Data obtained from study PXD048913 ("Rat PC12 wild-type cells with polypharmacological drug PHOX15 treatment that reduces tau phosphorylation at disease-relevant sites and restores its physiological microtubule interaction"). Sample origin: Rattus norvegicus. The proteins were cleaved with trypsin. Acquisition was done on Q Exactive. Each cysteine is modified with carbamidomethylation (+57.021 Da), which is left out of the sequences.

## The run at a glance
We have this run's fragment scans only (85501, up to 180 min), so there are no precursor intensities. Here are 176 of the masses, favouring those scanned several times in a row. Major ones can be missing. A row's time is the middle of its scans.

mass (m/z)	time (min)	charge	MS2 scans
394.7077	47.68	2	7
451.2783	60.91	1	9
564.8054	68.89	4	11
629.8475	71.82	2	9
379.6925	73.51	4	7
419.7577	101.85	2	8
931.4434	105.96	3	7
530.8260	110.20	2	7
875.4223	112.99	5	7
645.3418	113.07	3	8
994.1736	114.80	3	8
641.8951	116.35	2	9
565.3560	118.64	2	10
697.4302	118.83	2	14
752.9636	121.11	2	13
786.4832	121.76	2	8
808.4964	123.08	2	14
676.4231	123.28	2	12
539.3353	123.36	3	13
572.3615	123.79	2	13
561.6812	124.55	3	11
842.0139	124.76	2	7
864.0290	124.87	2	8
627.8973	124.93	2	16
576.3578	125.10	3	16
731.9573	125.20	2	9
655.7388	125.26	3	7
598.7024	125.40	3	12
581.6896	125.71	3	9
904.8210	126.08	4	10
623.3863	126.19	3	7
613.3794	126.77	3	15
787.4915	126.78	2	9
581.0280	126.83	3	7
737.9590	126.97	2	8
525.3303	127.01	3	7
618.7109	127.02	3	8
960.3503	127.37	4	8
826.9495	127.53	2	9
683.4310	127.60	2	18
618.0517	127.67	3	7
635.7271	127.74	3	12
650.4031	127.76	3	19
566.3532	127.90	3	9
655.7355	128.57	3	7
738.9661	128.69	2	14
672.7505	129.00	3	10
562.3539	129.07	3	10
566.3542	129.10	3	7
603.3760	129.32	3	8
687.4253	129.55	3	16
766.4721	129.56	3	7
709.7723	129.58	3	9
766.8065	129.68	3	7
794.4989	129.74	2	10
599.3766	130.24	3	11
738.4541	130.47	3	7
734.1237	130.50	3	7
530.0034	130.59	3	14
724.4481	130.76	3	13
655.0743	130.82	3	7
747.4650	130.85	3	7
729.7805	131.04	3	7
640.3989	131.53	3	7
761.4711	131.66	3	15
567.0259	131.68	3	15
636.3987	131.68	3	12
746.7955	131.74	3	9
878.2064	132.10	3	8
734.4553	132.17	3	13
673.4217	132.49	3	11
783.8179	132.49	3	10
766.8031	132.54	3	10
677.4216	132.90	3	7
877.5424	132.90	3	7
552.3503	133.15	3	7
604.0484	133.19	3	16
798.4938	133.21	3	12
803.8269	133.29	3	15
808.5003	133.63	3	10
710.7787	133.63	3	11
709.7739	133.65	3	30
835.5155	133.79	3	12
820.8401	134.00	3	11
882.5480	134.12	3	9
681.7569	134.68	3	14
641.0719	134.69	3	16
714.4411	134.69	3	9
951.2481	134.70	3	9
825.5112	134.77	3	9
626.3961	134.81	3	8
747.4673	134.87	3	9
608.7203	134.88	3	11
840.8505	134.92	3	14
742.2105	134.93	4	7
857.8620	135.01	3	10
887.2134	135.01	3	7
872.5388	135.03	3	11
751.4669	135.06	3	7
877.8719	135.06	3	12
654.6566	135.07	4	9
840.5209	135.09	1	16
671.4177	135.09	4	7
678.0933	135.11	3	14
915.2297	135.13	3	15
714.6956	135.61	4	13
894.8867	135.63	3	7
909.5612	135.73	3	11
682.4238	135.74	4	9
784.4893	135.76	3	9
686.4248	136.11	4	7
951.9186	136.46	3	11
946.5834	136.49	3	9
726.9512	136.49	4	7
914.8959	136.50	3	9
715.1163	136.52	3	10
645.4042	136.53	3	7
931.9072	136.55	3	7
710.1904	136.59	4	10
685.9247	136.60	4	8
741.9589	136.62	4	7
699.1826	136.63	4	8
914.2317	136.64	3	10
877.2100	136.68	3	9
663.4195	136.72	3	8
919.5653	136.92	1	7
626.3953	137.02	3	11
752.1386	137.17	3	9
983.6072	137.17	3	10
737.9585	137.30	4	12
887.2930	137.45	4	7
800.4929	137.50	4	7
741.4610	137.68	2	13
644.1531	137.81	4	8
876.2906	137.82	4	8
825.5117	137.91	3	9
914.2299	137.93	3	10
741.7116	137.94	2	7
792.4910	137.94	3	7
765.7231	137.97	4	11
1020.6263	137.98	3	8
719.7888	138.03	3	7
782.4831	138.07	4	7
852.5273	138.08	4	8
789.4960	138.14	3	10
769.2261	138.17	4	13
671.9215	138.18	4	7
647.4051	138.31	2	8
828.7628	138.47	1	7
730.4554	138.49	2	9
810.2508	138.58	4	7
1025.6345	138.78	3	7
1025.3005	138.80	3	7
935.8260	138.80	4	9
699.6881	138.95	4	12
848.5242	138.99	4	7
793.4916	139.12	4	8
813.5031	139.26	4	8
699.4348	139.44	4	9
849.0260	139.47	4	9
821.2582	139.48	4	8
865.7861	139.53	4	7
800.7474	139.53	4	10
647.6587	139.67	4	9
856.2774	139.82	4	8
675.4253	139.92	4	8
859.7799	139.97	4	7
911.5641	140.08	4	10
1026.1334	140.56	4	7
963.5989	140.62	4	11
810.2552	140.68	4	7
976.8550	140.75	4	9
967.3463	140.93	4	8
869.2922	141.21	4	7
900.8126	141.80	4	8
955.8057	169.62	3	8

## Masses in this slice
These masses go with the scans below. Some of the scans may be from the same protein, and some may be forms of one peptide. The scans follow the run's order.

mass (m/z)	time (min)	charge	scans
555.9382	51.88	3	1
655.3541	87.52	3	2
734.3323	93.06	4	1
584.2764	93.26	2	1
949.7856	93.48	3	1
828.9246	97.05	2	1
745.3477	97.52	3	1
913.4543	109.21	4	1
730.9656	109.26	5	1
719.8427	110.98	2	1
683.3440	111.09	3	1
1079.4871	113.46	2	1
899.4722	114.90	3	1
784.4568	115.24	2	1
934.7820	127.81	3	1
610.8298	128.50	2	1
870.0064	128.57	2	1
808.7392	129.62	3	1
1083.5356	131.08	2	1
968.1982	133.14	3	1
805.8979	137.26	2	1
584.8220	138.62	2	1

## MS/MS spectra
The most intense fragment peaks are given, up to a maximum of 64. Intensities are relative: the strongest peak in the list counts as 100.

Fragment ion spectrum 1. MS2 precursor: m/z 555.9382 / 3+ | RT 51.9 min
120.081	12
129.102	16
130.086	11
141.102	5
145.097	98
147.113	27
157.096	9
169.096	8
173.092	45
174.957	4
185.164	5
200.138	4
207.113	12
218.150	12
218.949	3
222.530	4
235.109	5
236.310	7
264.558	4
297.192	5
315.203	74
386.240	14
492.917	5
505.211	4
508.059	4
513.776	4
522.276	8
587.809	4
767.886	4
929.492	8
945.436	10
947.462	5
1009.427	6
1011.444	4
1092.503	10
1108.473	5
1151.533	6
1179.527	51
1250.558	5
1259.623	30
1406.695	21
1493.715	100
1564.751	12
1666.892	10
What it could be:
1. TASFSESRADEVAPAK (99%)
Identified fragments:
120.08  imm. F
129.10  y1-H2O
130.09  y1-NH3
141.10  int AP-CO
145.10  a2
147.11  y1
169.10  int AP
173.09  b2
200.14  y2-H2O
207.11  int SF-CO
218.15  y2
235.11  int SF
297.19  y3-H2O
315.20  y3
386.24  y4
522.28  y10²⁺
1259.62  y12
1406.70  y13
1493.72  y14
1564.75  y15

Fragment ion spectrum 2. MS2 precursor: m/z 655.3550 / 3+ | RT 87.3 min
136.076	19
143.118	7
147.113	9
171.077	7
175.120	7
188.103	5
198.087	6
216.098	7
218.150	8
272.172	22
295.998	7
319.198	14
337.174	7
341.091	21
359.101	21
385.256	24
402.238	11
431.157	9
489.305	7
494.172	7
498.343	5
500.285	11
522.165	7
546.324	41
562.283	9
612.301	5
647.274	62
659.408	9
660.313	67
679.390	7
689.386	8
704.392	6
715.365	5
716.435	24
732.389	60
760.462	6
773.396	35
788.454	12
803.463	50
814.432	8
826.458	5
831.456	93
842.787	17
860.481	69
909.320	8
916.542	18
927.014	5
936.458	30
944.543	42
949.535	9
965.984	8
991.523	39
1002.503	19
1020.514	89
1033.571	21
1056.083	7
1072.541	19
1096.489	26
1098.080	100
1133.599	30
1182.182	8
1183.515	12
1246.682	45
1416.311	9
What it could be:
1. (carb)-HRPQVAVICGSGLGGLTAK (75%)
Identified fragments:
147.11  y1
218.15  y2
319.20  y3
337.17  b2
402.24  y9²⁺
489.31  y5
546.32  y6
562.28  b4
659.41  y7
704.39  a6
715.37  b6-NH3
716.44  y8
732.39  b6
803.46  y9
831.46  b7
860.48  y10
916.54  a8
944.54  b8
1002.50  y11-H2O
1020.51  y11
1133.60  y12

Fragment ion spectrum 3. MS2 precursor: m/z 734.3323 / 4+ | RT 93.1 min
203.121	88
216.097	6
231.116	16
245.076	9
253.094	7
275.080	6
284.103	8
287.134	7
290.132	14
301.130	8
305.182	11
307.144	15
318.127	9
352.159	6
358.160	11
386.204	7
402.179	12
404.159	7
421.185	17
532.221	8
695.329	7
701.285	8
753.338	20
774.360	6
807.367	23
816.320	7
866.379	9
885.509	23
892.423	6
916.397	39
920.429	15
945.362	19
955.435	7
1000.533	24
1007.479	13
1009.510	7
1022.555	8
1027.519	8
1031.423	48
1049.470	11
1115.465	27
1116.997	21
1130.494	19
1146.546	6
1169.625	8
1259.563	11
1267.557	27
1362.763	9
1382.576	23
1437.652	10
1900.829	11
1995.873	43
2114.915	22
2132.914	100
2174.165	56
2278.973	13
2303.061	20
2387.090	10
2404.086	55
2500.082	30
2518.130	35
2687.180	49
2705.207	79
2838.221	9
What it could be:
1. VMWNTAVHSEFIHDHVDYGFQNCK (99%)
Identified fragments:
203.12  a2
216.10  int NT
231.12  b2
253.09  int HD
275.08  int NC
287.13  int NTA
290.13  int MW-CO
301.13  int WN
307.14  y2
318.13  int MW
352.16  int DHV
386.20  int NTAV
402.18  int WNT
404.16  y3-NH3
421.19  y3
532.22  y4-NH3
753.34  y6
916.40  y7
1031.42  y8
1130.49  y9
1259.56  y21²⁺
1267.56  y10
1382.58  y11
1995.87  y16
2114.92  y17-H2O
2132.91  y17
2303.06  y19
2387.09  y20-NH3
2404.09  y20
2500.08  y21-H2O
2518.13  y21
2687.18  y22-NH3

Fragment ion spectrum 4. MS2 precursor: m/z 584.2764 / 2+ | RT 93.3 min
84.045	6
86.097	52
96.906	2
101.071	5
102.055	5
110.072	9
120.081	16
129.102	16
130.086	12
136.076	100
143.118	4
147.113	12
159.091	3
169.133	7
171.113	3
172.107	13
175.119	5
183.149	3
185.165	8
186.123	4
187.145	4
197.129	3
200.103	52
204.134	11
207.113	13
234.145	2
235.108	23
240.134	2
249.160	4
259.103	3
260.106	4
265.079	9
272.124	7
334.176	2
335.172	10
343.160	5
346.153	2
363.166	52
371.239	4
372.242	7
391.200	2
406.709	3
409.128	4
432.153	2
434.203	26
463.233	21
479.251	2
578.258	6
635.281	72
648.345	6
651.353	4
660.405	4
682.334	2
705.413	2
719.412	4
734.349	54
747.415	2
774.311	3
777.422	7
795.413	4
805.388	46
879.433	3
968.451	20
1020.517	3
What it could be:
1. (carb)-GVYAVGDVCGK (90%)
Identified fragments:
129.10  y1-H2O
130.09  y1-NH3
136.08  imm. Y
143.12  int AV-CO
147.11  y1
171.11  int AV
172.11  a2
186.12  y2-H2O
200.10  b2
204.13  y2
207.11  int YA-CO
235.11  int YA
260.11  int VC
272.12  int VGD
334.18  int VYA
335.17  a3
343.16  int AVGD
346.15  y3-H2O
363.17  b3
391.20  int YAVG
432.15  int GDVC
434.20  b4
463.23  y4
578.26  y5
635.28  y6
734.35  y7
805.39  y8
968.45  y9

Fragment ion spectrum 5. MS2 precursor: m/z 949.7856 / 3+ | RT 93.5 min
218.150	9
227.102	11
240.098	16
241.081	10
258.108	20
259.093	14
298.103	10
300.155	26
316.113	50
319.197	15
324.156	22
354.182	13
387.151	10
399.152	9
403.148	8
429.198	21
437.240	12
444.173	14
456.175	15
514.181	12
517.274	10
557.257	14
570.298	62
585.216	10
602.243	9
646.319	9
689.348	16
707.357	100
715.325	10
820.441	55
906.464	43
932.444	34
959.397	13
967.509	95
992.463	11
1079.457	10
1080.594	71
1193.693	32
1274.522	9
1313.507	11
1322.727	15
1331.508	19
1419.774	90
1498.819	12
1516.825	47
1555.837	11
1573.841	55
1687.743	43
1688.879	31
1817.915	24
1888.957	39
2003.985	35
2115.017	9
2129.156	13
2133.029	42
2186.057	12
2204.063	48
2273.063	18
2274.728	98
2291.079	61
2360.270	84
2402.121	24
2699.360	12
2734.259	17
What it could be:
1. IGEEQSAEDAEDGPPELLFIHGGHTAK (99%)
Identified fragments:
218.15  y2
227.10  int PE
240.10  int EQ-H2O
241.08  int EE-H2O
258.11  int EQ
259.09  int EE
298.10  int GEE-H2O
300.16  b3
316.11  int GEE
319.20  y3
324.16  int PPE
354.18  y7²⁺
387.15  int EEQ
399.15  int EDGP
403.15  int SAED
429.20  b4
437.24  int PPEL
444.17  int GEEQ
557.26  b5
570.30  y6
689.35  y7-H2O
707.36  y7
715.33  b7
820.44  y8
959.40  b9
967.51  y9
1080.59  y10
1313.51  b13-H2O
1322.73  y12
1419.77  y13
1498.82  y14-H2O
1516.83  y14
1555.84  y15-H2O
1573.84  y15
1688.88  y16
1817.92  y17
1888.96  y18
2003.99  y19
2115.02  y20-H2O
2133.03  y20
2186.06  y21-H2O
2204.06  y21
2273.06  y22-H2O
2291.08  y22
2402.12  y23-NH3
2734.26  y26

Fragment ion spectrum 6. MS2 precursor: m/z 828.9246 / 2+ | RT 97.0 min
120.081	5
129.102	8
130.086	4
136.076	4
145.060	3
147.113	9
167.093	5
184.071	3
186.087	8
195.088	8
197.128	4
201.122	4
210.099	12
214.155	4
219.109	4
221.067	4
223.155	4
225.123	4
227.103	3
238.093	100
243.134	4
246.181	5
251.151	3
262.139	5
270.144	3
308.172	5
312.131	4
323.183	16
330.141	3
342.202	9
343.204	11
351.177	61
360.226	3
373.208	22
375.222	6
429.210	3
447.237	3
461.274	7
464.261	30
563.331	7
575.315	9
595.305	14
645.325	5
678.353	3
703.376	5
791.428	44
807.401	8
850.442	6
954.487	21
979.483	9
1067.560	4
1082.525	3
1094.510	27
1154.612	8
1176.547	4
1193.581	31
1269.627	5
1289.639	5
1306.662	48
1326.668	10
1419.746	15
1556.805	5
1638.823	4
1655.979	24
What it could be:
1. (carb)-GHILVDEFQNTNVK (90%)
Identified fragments:
120.08  imm. F
129.10  y1-H2O
130.09  y1-NH3
147.11  y1
210.10  a2
223.16  int HI-CO
238.09  b2
246.18  y2
251.15  int HI
312.13  int NTN-H2O
323.18  a3
330.14  int NTN
351.18  b3
360.23  y3
429.21  int NTNV
461.27  y4
464.26  b4
563.33  b5
575.32  y5
645.33  y11-NH3²⁺
678.35  b6
703.38  y6
807.40  b7
850.44  y7
979.48  y8
1082.53  b9
1094.51  y9
1176.55  y10-NH3
1193.58  y10
1289.64  y11-NH3
1306.66  y11
1419.75  y12
1556.81  y13

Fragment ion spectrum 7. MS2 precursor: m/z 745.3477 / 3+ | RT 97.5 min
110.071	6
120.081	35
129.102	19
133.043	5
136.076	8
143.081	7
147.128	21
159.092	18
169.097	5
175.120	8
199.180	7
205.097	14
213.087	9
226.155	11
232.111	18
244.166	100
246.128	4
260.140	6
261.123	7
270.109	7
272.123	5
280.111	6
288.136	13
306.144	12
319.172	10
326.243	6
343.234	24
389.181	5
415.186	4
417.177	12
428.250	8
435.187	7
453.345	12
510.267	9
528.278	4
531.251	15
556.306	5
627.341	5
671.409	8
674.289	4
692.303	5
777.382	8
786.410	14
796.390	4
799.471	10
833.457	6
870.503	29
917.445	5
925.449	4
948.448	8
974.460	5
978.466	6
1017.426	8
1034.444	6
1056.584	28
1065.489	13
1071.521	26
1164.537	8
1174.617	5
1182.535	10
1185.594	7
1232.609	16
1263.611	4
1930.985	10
What it could be: no confident match
Part of the spectrum fits: FGTEWAQNTIVPK (2+), giving b2 205.10, y2 244.17, b3 306.14, y3 343.23, b4 435.19, y6 671.41, b6 692.30, y7 799.47, y8 870.50, y9 1056.58

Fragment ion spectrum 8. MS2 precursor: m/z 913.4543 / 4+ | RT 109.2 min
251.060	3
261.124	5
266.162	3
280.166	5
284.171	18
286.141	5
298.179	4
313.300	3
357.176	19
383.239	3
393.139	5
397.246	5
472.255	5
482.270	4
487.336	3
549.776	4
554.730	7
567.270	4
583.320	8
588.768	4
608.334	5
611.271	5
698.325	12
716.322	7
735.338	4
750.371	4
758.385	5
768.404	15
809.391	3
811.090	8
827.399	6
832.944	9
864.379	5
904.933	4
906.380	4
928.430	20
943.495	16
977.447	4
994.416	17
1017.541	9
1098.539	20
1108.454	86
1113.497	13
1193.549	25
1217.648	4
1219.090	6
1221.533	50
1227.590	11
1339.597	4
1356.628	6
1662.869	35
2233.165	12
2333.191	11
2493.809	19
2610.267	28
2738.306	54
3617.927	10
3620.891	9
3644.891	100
What it could be:
1. EDSRLDYDNIPTVVFSHPPIGTVGLTEDEAVHK (90%)
Identified fragments:
266.16  y2-H2O
284.17  y2
383.24  y3
393.14  int YDN
397.25  int PTVV
549.78  y10²⁺
554.73  b9²⁺
583.32  y5
611.27  b10²⁺
716.32  b6
809.39  b14²⁺
827.40  y7
928.43  y8
994.42  b8
1098.54  y10
1108.45  b9
1193.55  a10
1219.09  b22-NH3²⁺
1221.53  b10
1227.59  b22²⁺
1662.87  y16
2333.19  y22
2610.27  b24

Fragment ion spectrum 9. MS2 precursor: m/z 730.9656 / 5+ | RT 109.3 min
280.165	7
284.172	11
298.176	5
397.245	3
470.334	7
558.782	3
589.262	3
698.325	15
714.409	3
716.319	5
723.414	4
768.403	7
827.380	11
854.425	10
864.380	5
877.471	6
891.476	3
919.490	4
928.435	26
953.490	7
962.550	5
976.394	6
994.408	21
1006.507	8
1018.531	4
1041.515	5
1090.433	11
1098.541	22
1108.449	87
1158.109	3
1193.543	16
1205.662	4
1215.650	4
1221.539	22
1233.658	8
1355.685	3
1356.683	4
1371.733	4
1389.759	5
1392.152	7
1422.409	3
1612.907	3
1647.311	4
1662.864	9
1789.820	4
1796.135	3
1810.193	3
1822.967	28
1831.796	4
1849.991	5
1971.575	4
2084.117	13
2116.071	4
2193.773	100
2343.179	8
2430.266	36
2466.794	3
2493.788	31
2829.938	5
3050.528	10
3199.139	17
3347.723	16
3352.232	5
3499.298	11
The same neutral mass as scan 8, at another charge and at about the same time. Shared peaks include that scan's b8, b9, b10, y2, y7, y8, y10 and y16.
What it could be:
1. EDSRLDYDNIPTVVFSHPPIGTVGLTEDEAVHK (90%)
Identified fragments:
280.17  int PTV-H2O
284.17  y2
298.18  int PTV
397.25  int PTVV
716.32  b6
827.38  y7
891.48  y17-H2O²⁺
928.44  y8
976.39  b8-H2O
994.41  b8
1041.52  y9
1090.43  b9-H2O
1098.54  y10
1108.45  b9
1158.11  y22-H2O²⁺
1193.54  a10
1215.65  y23²⁺
1221.54  b10
1355.69  y13
1356.68  y13+i
1662.86  y16
2116.07  y20-NH3
2430.27  y23
3050.53  y28

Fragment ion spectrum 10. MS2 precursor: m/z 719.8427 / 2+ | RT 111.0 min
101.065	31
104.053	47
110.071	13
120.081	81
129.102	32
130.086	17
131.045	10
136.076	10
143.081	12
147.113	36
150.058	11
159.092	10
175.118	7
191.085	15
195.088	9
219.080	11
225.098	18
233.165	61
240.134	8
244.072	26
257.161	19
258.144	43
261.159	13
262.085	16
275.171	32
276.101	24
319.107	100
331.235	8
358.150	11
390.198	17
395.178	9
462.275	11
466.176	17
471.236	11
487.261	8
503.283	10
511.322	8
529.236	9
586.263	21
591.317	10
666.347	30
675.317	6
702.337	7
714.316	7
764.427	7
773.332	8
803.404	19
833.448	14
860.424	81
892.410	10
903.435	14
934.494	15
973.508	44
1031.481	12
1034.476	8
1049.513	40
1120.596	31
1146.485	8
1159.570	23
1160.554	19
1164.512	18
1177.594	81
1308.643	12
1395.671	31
What it could be:
1. (carb)-SMGFIGHYLDQK (90%)
Identified fragments:
104.05  imm. M
110.07  imm. H
120.08  imm. F
129.10  y1-H2O
130.09  y1-NH3
131.05  b1
136.08  imm. Y
147.11  y1
195.09  int GH
233.17  int FI-CO
244.07  b2-H2O
257.16  y2-H2O
258.14  y2-NH3
261.16  int FI
262.09  b2
275.17  y2
319.11  b3
358.15  int GHY
390.20  y3
466.18  b4
471.24  int IGHY
487.26  y8²⁺
503.28  y4
529.24  int HYLD
666.35  y5
773.33  b7
803.40  y6
860.42  y7
973.51  y8
1031.48  b9-H2O
1164.51  b10
1177.59  y10
1308.64  y11

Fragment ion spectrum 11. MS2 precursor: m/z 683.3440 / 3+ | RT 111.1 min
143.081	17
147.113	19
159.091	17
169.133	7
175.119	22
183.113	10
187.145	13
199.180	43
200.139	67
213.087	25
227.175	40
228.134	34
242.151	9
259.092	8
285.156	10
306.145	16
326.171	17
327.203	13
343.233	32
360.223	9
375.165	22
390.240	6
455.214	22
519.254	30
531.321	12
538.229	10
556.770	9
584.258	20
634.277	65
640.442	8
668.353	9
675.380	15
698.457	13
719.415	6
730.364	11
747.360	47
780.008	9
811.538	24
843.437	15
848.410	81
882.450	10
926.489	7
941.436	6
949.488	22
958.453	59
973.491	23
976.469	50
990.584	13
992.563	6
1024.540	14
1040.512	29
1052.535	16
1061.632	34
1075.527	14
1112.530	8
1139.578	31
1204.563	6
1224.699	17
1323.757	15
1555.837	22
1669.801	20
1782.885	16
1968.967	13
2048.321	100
What it could be:
1. ILYPDLEEVQTLDNTER (99%)
Identified fragments:
175.12  y1
199.18  a2
227.18  b2
326.17  int PDL
390.24  b3
455.21  int PDLE
519.25  y4
584.26  int PDLEE
634.28  y5
747.36  y6
848.41  y7
958.45  y8-H2O
973.49  b8
976.47  y8
1075.53  y9
1204.56  y10
Probable co-eluting peptide: NLVDSYMAIVNK (2+), giving y1 147.11, b2 228.13, b3 327.20, y3 360.22, y9 1040.51, y10 1139.58

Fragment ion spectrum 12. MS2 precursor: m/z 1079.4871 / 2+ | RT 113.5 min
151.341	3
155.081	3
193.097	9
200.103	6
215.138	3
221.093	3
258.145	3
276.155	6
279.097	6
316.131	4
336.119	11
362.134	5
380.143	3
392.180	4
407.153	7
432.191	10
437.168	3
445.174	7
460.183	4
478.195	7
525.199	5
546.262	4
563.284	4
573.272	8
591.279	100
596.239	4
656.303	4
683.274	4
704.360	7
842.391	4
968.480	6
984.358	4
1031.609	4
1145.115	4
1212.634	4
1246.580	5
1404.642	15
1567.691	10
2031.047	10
What it could be:
1. AAGYDLYSAYDYTIPSMEK (99%)
Identified fragments:
193.10  int GY-CO
200.10  b3
215.14  int TI
221.09  int GY
258.15  y2-H2O
276.16  y2
279.10  int YD
316.13  int PSM
336.12  int GYD
392.18  int YDL
437.17  int SAYD
445.17  int PSME
460.18  b5-H2O
478.20  b5
563.28  a6
573.27  b6-H2O
591.28  b6
704.36  y6
968.48  y8
1246.58  y10
1404.64  y12
1567.69  b14

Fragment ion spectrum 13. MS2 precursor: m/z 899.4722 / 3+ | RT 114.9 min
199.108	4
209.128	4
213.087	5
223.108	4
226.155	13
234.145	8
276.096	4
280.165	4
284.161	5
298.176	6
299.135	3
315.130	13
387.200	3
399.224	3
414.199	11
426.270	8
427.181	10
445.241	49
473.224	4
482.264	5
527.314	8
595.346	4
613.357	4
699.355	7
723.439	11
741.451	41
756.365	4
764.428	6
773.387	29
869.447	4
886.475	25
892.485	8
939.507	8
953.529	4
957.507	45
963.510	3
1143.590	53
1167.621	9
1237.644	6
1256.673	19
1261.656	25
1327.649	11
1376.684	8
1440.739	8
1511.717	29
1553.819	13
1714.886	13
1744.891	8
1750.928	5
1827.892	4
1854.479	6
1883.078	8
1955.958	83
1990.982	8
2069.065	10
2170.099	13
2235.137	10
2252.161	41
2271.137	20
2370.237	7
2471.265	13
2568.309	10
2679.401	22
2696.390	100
What it could be:
1. KPTVTTIPDVDCLLWAIGRDPNSK (99%)
Identified fragments:
199.11  int PT
209.13  b2-NH3
213.09  int PD
226.16  b2
234.15  y2
280.17  int PTV-H2O
298.18  int PTV
299.14  int PNS
387.20  y7²⁺
399.22  int PTVT
426.27  b4
427.18  int PDVD
445.24  y4
527.31  b5
613.36  int PTVTTI
723.44  b7-H2O
741.45  b7
756.37  y7-NH3
773.39  y7
869.45  y8-NH3
886.48  y8
939.51  y9-H2O
953.53  b9
957.51  y9
1143.59  y10
1167.62  b11
1256.67  y11
1327.65  b12
1440.74  b13
1553.82  b14
1955.96  y17
2069.07  y18
2170.10  y19
2235.14  b20-NH3
2252.16  b20
2271.14  y20
2370.24  y21
2471.27  y22
2568.31  y23
2696.39  precursor

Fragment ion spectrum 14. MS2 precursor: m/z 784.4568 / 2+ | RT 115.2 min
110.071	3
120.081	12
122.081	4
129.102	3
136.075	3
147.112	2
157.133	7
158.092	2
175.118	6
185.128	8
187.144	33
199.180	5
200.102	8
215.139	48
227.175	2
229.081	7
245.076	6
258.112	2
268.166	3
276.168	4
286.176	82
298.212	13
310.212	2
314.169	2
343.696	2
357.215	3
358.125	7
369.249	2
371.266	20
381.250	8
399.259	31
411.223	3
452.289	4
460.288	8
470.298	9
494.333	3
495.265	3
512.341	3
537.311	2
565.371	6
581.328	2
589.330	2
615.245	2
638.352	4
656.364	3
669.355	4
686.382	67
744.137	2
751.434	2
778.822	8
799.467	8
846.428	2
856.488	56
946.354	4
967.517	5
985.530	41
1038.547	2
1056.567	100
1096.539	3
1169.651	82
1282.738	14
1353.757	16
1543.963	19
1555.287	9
What it could be:
1. TIAIIAEGIPEALTR (90%)
2. TLAIIAEGIPEALTR (5%)
Leucine and isoleucine cannot be told apart here.
Identified fragments for the first candidate:
157.13  int IA-CO
158.09  y1-NH3
175.12  y1
185.13  int IA
187.14  a2
199.18  int II-CO
215.14  b2
227.18  int II
268.17  b3-H2O
276.17  y2
286.18  b3
298.21  int IAI
314.17  int IAE
369.25  int AIIA
371.27  a4
381.25  b4-H2O
399.26  b4
411.22  int IPEA
460.29  y4
494.33  b5-H2O
512.34  b5
565.37  b6-H2O
589.33  y5
669.36  y6-NH3
686.38  y6
751.43  b8-H2O
799.47  y7
856.49  y8
967.52  y9-H2O
985.53  y9
1038.55  y10-H2O
1056.57  y10
1169.65  y11
1282.74  y12

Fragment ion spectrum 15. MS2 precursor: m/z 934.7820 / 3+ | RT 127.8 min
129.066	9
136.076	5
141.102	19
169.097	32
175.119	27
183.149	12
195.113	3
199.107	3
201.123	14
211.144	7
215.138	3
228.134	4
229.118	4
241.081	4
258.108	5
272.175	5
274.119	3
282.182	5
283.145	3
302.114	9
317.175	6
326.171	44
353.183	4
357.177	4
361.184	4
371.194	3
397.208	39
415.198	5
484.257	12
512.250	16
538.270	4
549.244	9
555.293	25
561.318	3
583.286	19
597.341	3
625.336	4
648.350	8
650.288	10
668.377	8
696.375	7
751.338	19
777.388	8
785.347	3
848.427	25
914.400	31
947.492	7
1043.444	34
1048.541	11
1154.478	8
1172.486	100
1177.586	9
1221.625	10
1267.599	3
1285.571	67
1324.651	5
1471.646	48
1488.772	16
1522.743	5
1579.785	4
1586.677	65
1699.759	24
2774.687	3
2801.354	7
What it could be:
1. ELQEGTYIMSAGPTFETVAESCLLR (90%)
Identified fragments:
136.08  imm. Y
175.12  y1
215.14  a2
353.18  b3-H2O
371.19  b3
561.32  y4
648.35  y5
777.39  y6
848.43  y7
947.49  y8
1048.54  y9
1177.59  y10
1324.65  y11
1522.74  y13
1579.79  y14
Probable co-eluting peptide: APIDWIEEYTTGMADR (2+), giving b2 169.10, b3 282.18, y3 361.18, b4 397.21, y5 549.24, b5 583.29, y6 650.29, b6 696.38, y7 751.34, y8 914.40, y9 1043.44, y10 1172.49, y11 1285.57, y12 1471.65, y13 1586.68, y14 1699.76

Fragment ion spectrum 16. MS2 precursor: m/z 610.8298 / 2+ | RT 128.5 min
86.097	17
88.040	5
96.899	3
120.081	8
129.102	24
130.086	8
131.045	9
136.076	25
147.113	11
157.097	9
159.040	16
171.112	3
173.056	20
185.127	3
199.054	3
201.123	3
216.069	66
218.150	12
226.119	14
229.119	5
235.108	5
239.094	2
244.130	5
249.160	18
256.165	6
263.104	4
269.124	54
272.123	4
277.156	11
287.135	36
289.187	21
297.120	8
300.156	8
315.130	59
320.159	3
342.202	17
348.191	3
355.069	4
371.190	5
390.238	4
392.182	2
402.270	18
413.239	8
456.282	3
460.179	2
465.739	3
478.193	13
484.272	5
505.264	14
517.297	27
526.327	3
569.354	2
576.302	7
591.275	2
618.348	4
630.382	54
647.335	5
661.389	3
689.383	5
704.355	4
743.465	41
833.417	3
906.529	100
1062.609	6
What it could be:
1. (carb)-DGVYILDLAAK (75%)
Identified fragments:
86.10  imm. L/I
88.04  imm. D
129.10  y1-H2O
130.09  y1-NH3
131.05  a1
136.08  imm. Y
147.11  y1
157.10  int GV
159.04  b1
185.13  int LA
201.12  y2-NH3
218.15  y2
229.12  int LD
249.16  int YI-CO
256.17  int LAA
277.16  int YI
287.14  a3
289.19  y3
297.12  b3-H2O
300.16  int DLA
315.13  b3
320.16  int GVY
342.20  int ILD
371.19  int DLAA
390.24  int YIL
402.27  y4
413.24  int LDLA
460.18  b4-H2O
478.19  b4
505.26  int YILD
517.30  y5
591.28  b5
630.38  y6
704.36  b6
743.47  y7
906.53  y8
1062.61  y10

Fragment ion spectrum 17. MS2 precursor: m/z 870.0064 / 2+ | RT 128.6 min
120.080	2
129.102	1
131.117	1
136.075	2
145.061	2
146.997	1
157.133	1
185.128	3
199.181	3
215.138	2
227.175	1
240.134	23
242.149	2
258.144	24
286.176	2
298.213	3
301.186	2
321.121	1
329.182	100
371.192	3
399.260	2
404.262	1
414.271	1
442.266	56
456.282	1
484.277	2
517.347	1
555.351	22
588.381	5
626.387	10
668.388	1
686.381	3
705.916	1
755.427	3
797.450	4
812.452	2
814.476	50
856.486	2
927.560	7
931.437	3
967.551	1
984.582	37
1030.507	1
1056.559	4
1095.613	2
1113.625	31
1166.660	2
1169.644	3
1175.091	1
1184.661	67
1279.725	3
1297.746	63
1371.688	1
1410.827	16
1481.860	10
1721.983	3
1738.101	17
What it could be:
1. (carb)-TIAIIAEGIPEALTRK (90%)
Identified fragments:
129.10  y1-H2O
145.06  b1
157.13  int IA-CO
185.13  int IA
199.18  int II-CO
215.14  int LT
227.18  int II
240.13  b2-H2O
258.14  b2
286.18  int ALT
298.21  int IAI
301.19  a3
329.18  b3
371.19  int IAEG
404.26  y3
414.27  a4
442.27  b4
484.28  y9-NH3²⁺
517.35  y4
555.35  b5
588.38  y5
626.39  b6
705.92  y13²⁺
755.43  b7
797.45  y7-NH3
812.45  b8
814.48  y7
927.56  y8
967.55  y9-NH3
984.58  y9
1095.61  y10-H2O
1113.63  y10
1166.66  y11-H2O
1184.66  y11
1279.73  y12-H2O
1297.75  y12
1410.83  y13
1481.86  y14

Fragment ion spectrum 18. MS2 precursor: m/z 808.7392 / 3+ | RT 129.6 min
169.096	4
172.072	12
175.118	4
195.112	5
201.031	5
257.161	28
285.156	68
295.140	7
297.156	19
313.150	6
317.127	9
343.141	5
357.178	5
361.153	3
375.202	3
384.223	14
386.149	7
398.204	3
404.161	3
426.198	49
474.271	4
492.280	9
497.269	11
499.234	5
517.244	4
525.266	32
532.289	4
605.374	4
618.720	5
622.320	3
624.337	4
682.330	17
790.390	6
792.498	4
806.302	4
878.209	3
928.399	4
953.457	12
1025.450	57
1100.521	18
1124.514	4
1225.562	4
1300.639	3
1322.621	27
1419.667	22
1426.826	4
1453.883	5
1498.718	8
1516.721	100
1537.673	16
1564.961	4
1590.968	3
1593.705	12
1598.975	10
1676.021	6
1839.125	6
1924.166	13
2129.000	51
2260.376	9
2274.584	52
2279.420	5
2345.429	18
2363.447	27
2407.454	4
What it could be:
1. (carb)-GAIVPAQEVPPPTVPMDYSWAR (90%)
Identified fragments:
169.10  int PA
172.07  b2
175.12  y1
195.11  int PP
257.16  a3
285.16  b3
297.16  int PAQ
357.18  int QEV
384.22  b4
426.20  int PAQE
492.28  int PPPTV
525.27  int PAQEV
622.32  int PAQEVP
682.33  y5
928.40  y7
1025.45  y8
1124.51  y9
1225.56  y10
1322.62  y11
1419.67  y12
1498.72  y13-H2O
1516.72  y13

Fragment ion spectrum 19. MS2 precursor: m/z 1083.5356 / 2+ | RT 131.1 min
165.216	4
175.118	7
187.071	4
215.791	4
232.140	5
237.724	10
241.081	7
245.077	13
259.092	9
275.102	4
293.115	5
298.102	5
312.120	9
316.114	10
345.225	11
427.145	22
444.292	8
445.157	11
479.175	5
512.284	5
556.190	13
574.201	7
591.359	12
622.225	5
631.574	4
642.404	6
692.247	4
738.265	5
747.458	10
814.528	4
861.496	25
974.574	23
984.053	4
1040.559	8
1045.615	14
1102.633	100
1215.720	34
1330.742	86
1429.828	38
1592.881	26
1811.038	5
What it could be:
1. EEADEYVDIGALNGVFVLGR (99%)
Identified fragments:
175.12  y1
187.07  int AD
232.14  y2
241.08  b2-H2O
245.08  int DE
259.09  b2
275.10  int EY-H2O
293.12  int EY
298.10  int EAD-H2O
312.12  b3-H2O
316.11  int EAD
345.23  y3
427.15  b4-H2O
444.29  y4
445.16  b4
479.18  int ADEY
556.19  b5-H2O
574.20  b5
591.36  y5
747.46  y7
861.50  y8
974.57  y9
1045.62  y10
1102.63  y11
1215.72  y12
1330.74  y13
1429.83  y14
1592.88  y15

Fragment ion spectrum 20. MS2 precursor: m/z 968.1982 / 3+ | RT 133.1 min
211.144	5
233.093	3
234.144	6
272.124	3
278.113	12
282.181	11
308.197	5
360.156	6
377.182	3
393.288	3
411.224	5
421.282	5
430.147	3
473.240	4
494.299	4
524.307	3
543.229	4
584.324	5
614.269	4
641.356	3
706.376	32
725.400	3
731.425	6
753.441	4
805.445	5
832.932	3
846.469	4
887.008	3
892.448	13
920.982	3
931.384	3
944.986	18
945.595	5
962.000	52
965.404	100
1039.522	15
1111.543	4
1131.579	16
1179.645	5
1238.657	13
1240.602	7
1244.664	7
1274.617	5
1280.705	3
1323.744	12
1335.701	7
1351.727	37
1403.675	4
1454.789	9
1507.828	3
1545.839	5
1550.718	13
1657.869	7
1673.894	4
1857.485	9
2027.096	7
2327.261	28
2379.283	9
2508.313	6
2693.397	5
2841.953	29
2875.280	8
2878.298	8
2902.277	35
What it could be:
1. IPALEPFRVEQAPPLIYYVPDFISK (99%)
Identified fragments:
211.14  b2
234.14  y2
282.18  b3
308.20  int PPL
360.16  int PDF
411.22  int PALE
421.28  int PPLI
473.24  int PDFI
494.30  y4
524.31  b5
706.38  y6
805.45  y7
1131.58  y9
1244.66  y10
1280.71  b11
1323.74  a12
1351.73  b12
1454.79  y12
1545.84  b14
2379.28  y20
2508.31  y21

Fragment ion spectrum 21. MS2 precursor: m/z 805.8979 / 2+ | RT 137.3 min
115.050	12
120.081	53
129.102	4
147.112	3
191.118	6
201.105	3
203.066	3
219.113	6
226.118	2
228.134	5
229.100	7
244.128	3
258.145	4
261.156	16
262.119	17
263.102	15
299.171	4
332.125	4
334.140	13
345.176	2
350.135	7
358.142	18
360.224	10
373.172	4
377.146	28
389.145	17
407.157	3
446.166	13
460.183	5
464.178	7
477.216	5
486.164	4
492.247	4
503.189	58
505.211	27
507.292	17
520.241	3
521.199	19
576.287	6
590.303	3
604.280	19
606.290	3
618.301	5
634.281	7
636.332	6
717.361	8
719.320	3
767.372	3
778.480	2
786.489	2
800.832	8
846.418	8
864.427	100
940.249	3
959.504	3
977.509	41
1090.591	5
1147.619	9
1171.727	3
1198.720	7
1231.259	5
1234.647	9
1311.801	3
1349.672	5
What it could be:
1. (carb)-AFDSGIIPMEFVNK (90%)
Identified fragments:
115.05  b1
120.08  imm. F
129.10  y1-H2O
147.11  y1
201.11  int PM-CO
203.07  int DS
229.10  int PM
244.13  y2-NH3
258.15  int SGI
261.16  y2
262.12  b2
263.10  int FD
332.13  int FDS-H2O
350.14  int FDS
358.14  int PME
360.22  y3
373.17  int DSGI
377.15  b3
407.16  int FDSG
446.17  b4-H2O
464.18  b4
503.19  b5-H2O
505.21  int PMEF
507.29  y4
521.20  b5
604.28  int PMEFV
606.29  a6
634.28  b6
636.33  y5
767.37  y6
846.42  y7-H2O
864.43  y7
959.50  y8-H2O
977.51  y8
1090.59  y9
1147.62  y10
1234.65  y11
1349.67  y12

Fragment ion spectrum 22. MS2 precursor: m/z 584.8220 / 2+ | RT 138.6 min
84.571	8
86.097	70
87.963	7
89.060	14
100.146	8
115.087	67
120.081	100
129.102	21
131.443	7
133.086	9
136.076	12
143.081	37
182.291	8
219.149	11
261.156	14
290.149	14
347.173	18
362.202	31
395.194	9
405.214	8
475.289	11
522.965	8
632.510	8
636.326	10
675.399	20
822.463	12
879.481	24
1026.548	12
What it could be:
1. (carb)-VFGFSLITNK (90%)
Identified fragments:
86.10  imm. L/I
115.09  a1
120.08  imm. F
129.10  y1-H2O
143.08  b1
261.16  y2
290.15  b2
347.17  b3
362.20  y3
405.21  int GFSL
475.29  y4
675.40  y6
822.46  y7
879.48  y8
1026.55  y9

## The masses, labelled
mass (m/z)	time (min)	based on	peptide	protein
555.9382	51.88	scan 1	TASFSESRADEVAPAK	Acly
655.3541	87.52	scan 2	(carb)-HRPQVAVICGSGLGGLTAK (uncertain)	Pnp, if the peptide is right
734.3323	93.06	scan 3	VMWNTAVHSEFIHDHVDYGFQNCK	Gsr
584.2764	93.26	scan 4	(carb)-GVYAVGDVCGK	Gsr
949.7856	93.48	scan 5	IGEEQSAEDAEDGPPELLFIHGGHTAK	Rbbp7
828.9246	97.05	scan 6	(carb)-GHILVDEFQNTNVK	Gsr
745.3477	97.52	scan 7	unknown	-
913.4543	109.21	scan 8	EDSRLDYDNIPTVVFSHPPIGTVGLTEDEAVHK	Gsr
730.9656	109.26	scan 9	EDSRLDYDNIPTVVFSHPPIGTVGLTEDEAVHK	Gsr
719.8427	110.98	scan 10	(carb)-SMGFIGHYLDQK	Acly
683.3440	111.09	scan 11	ILYPDLEEVQTLDNTER	Dut
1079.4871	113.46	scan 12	AAGYDLYSAYDYTIPSMEK	Dut
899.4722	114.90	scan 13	KPTVTTIPDVDCLLWAIGRDPNSK	Gsr
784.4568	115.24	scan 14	TIAIIAEGIPEALTR	Acly
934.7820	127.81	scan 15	ELQEGTYIMSAGPTFETVAESCLLR	Pnp
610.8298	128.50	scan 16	(carb)-DGVYILDLAAK (uncertain)	Acly, if the peptide is right
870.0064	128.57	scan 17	(carb)-TIAIIAEGIPEALTRK	Acly
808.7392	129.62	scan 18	(carb)-GAIVPAQEVPPPTVPMDYSWAR	Acly
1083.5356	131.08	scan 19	EEADEYVDIGALNGVFVLGR	Acly
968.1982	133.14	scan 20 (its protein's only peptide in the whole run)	IPALEPFRVEQAPPLIYYVPDFISK	Alkbh6 (rests on one peptide)
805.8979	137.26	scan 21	(carb)-AFDSGIIPMEFVNK	Acly
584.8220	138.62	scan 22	(carb)-VFGFSLITNK	Pnp

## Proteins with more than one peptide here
- Scans 1, 10, 14, 17, 18, 19 and 21: 7 peptides of ATP-citrate synthase (Acly, P16638). These scans cover residues 452-467, 592-607, 807-828, 948-961 and 1045-1076 of its 1100 residues. Scan 16 may belong here too.
- Scans 3, 4, 6, 8, 9 and 13: 5 peptides of Glutathione reductase (Gsr, A0A8I6A0A3). These scans cover residues 92-115, 297-320, 335-359 and 382-414 of its 502 residues.
- Scans 11 and 12: 2 peptides of Deoxyuridine 5'-triphosphate nucleotidohydrolase (Dut, P70583). These scans cover residues 86-104 and 178-194 of its 205 residues.
- Scans 15 and 22: 2 peptides of Purine nucleoside phosphorylase (Pnp, P85973). These scans cover residues 186-210 and 235-244 of its 289 residues. Scan 2 may belong here too.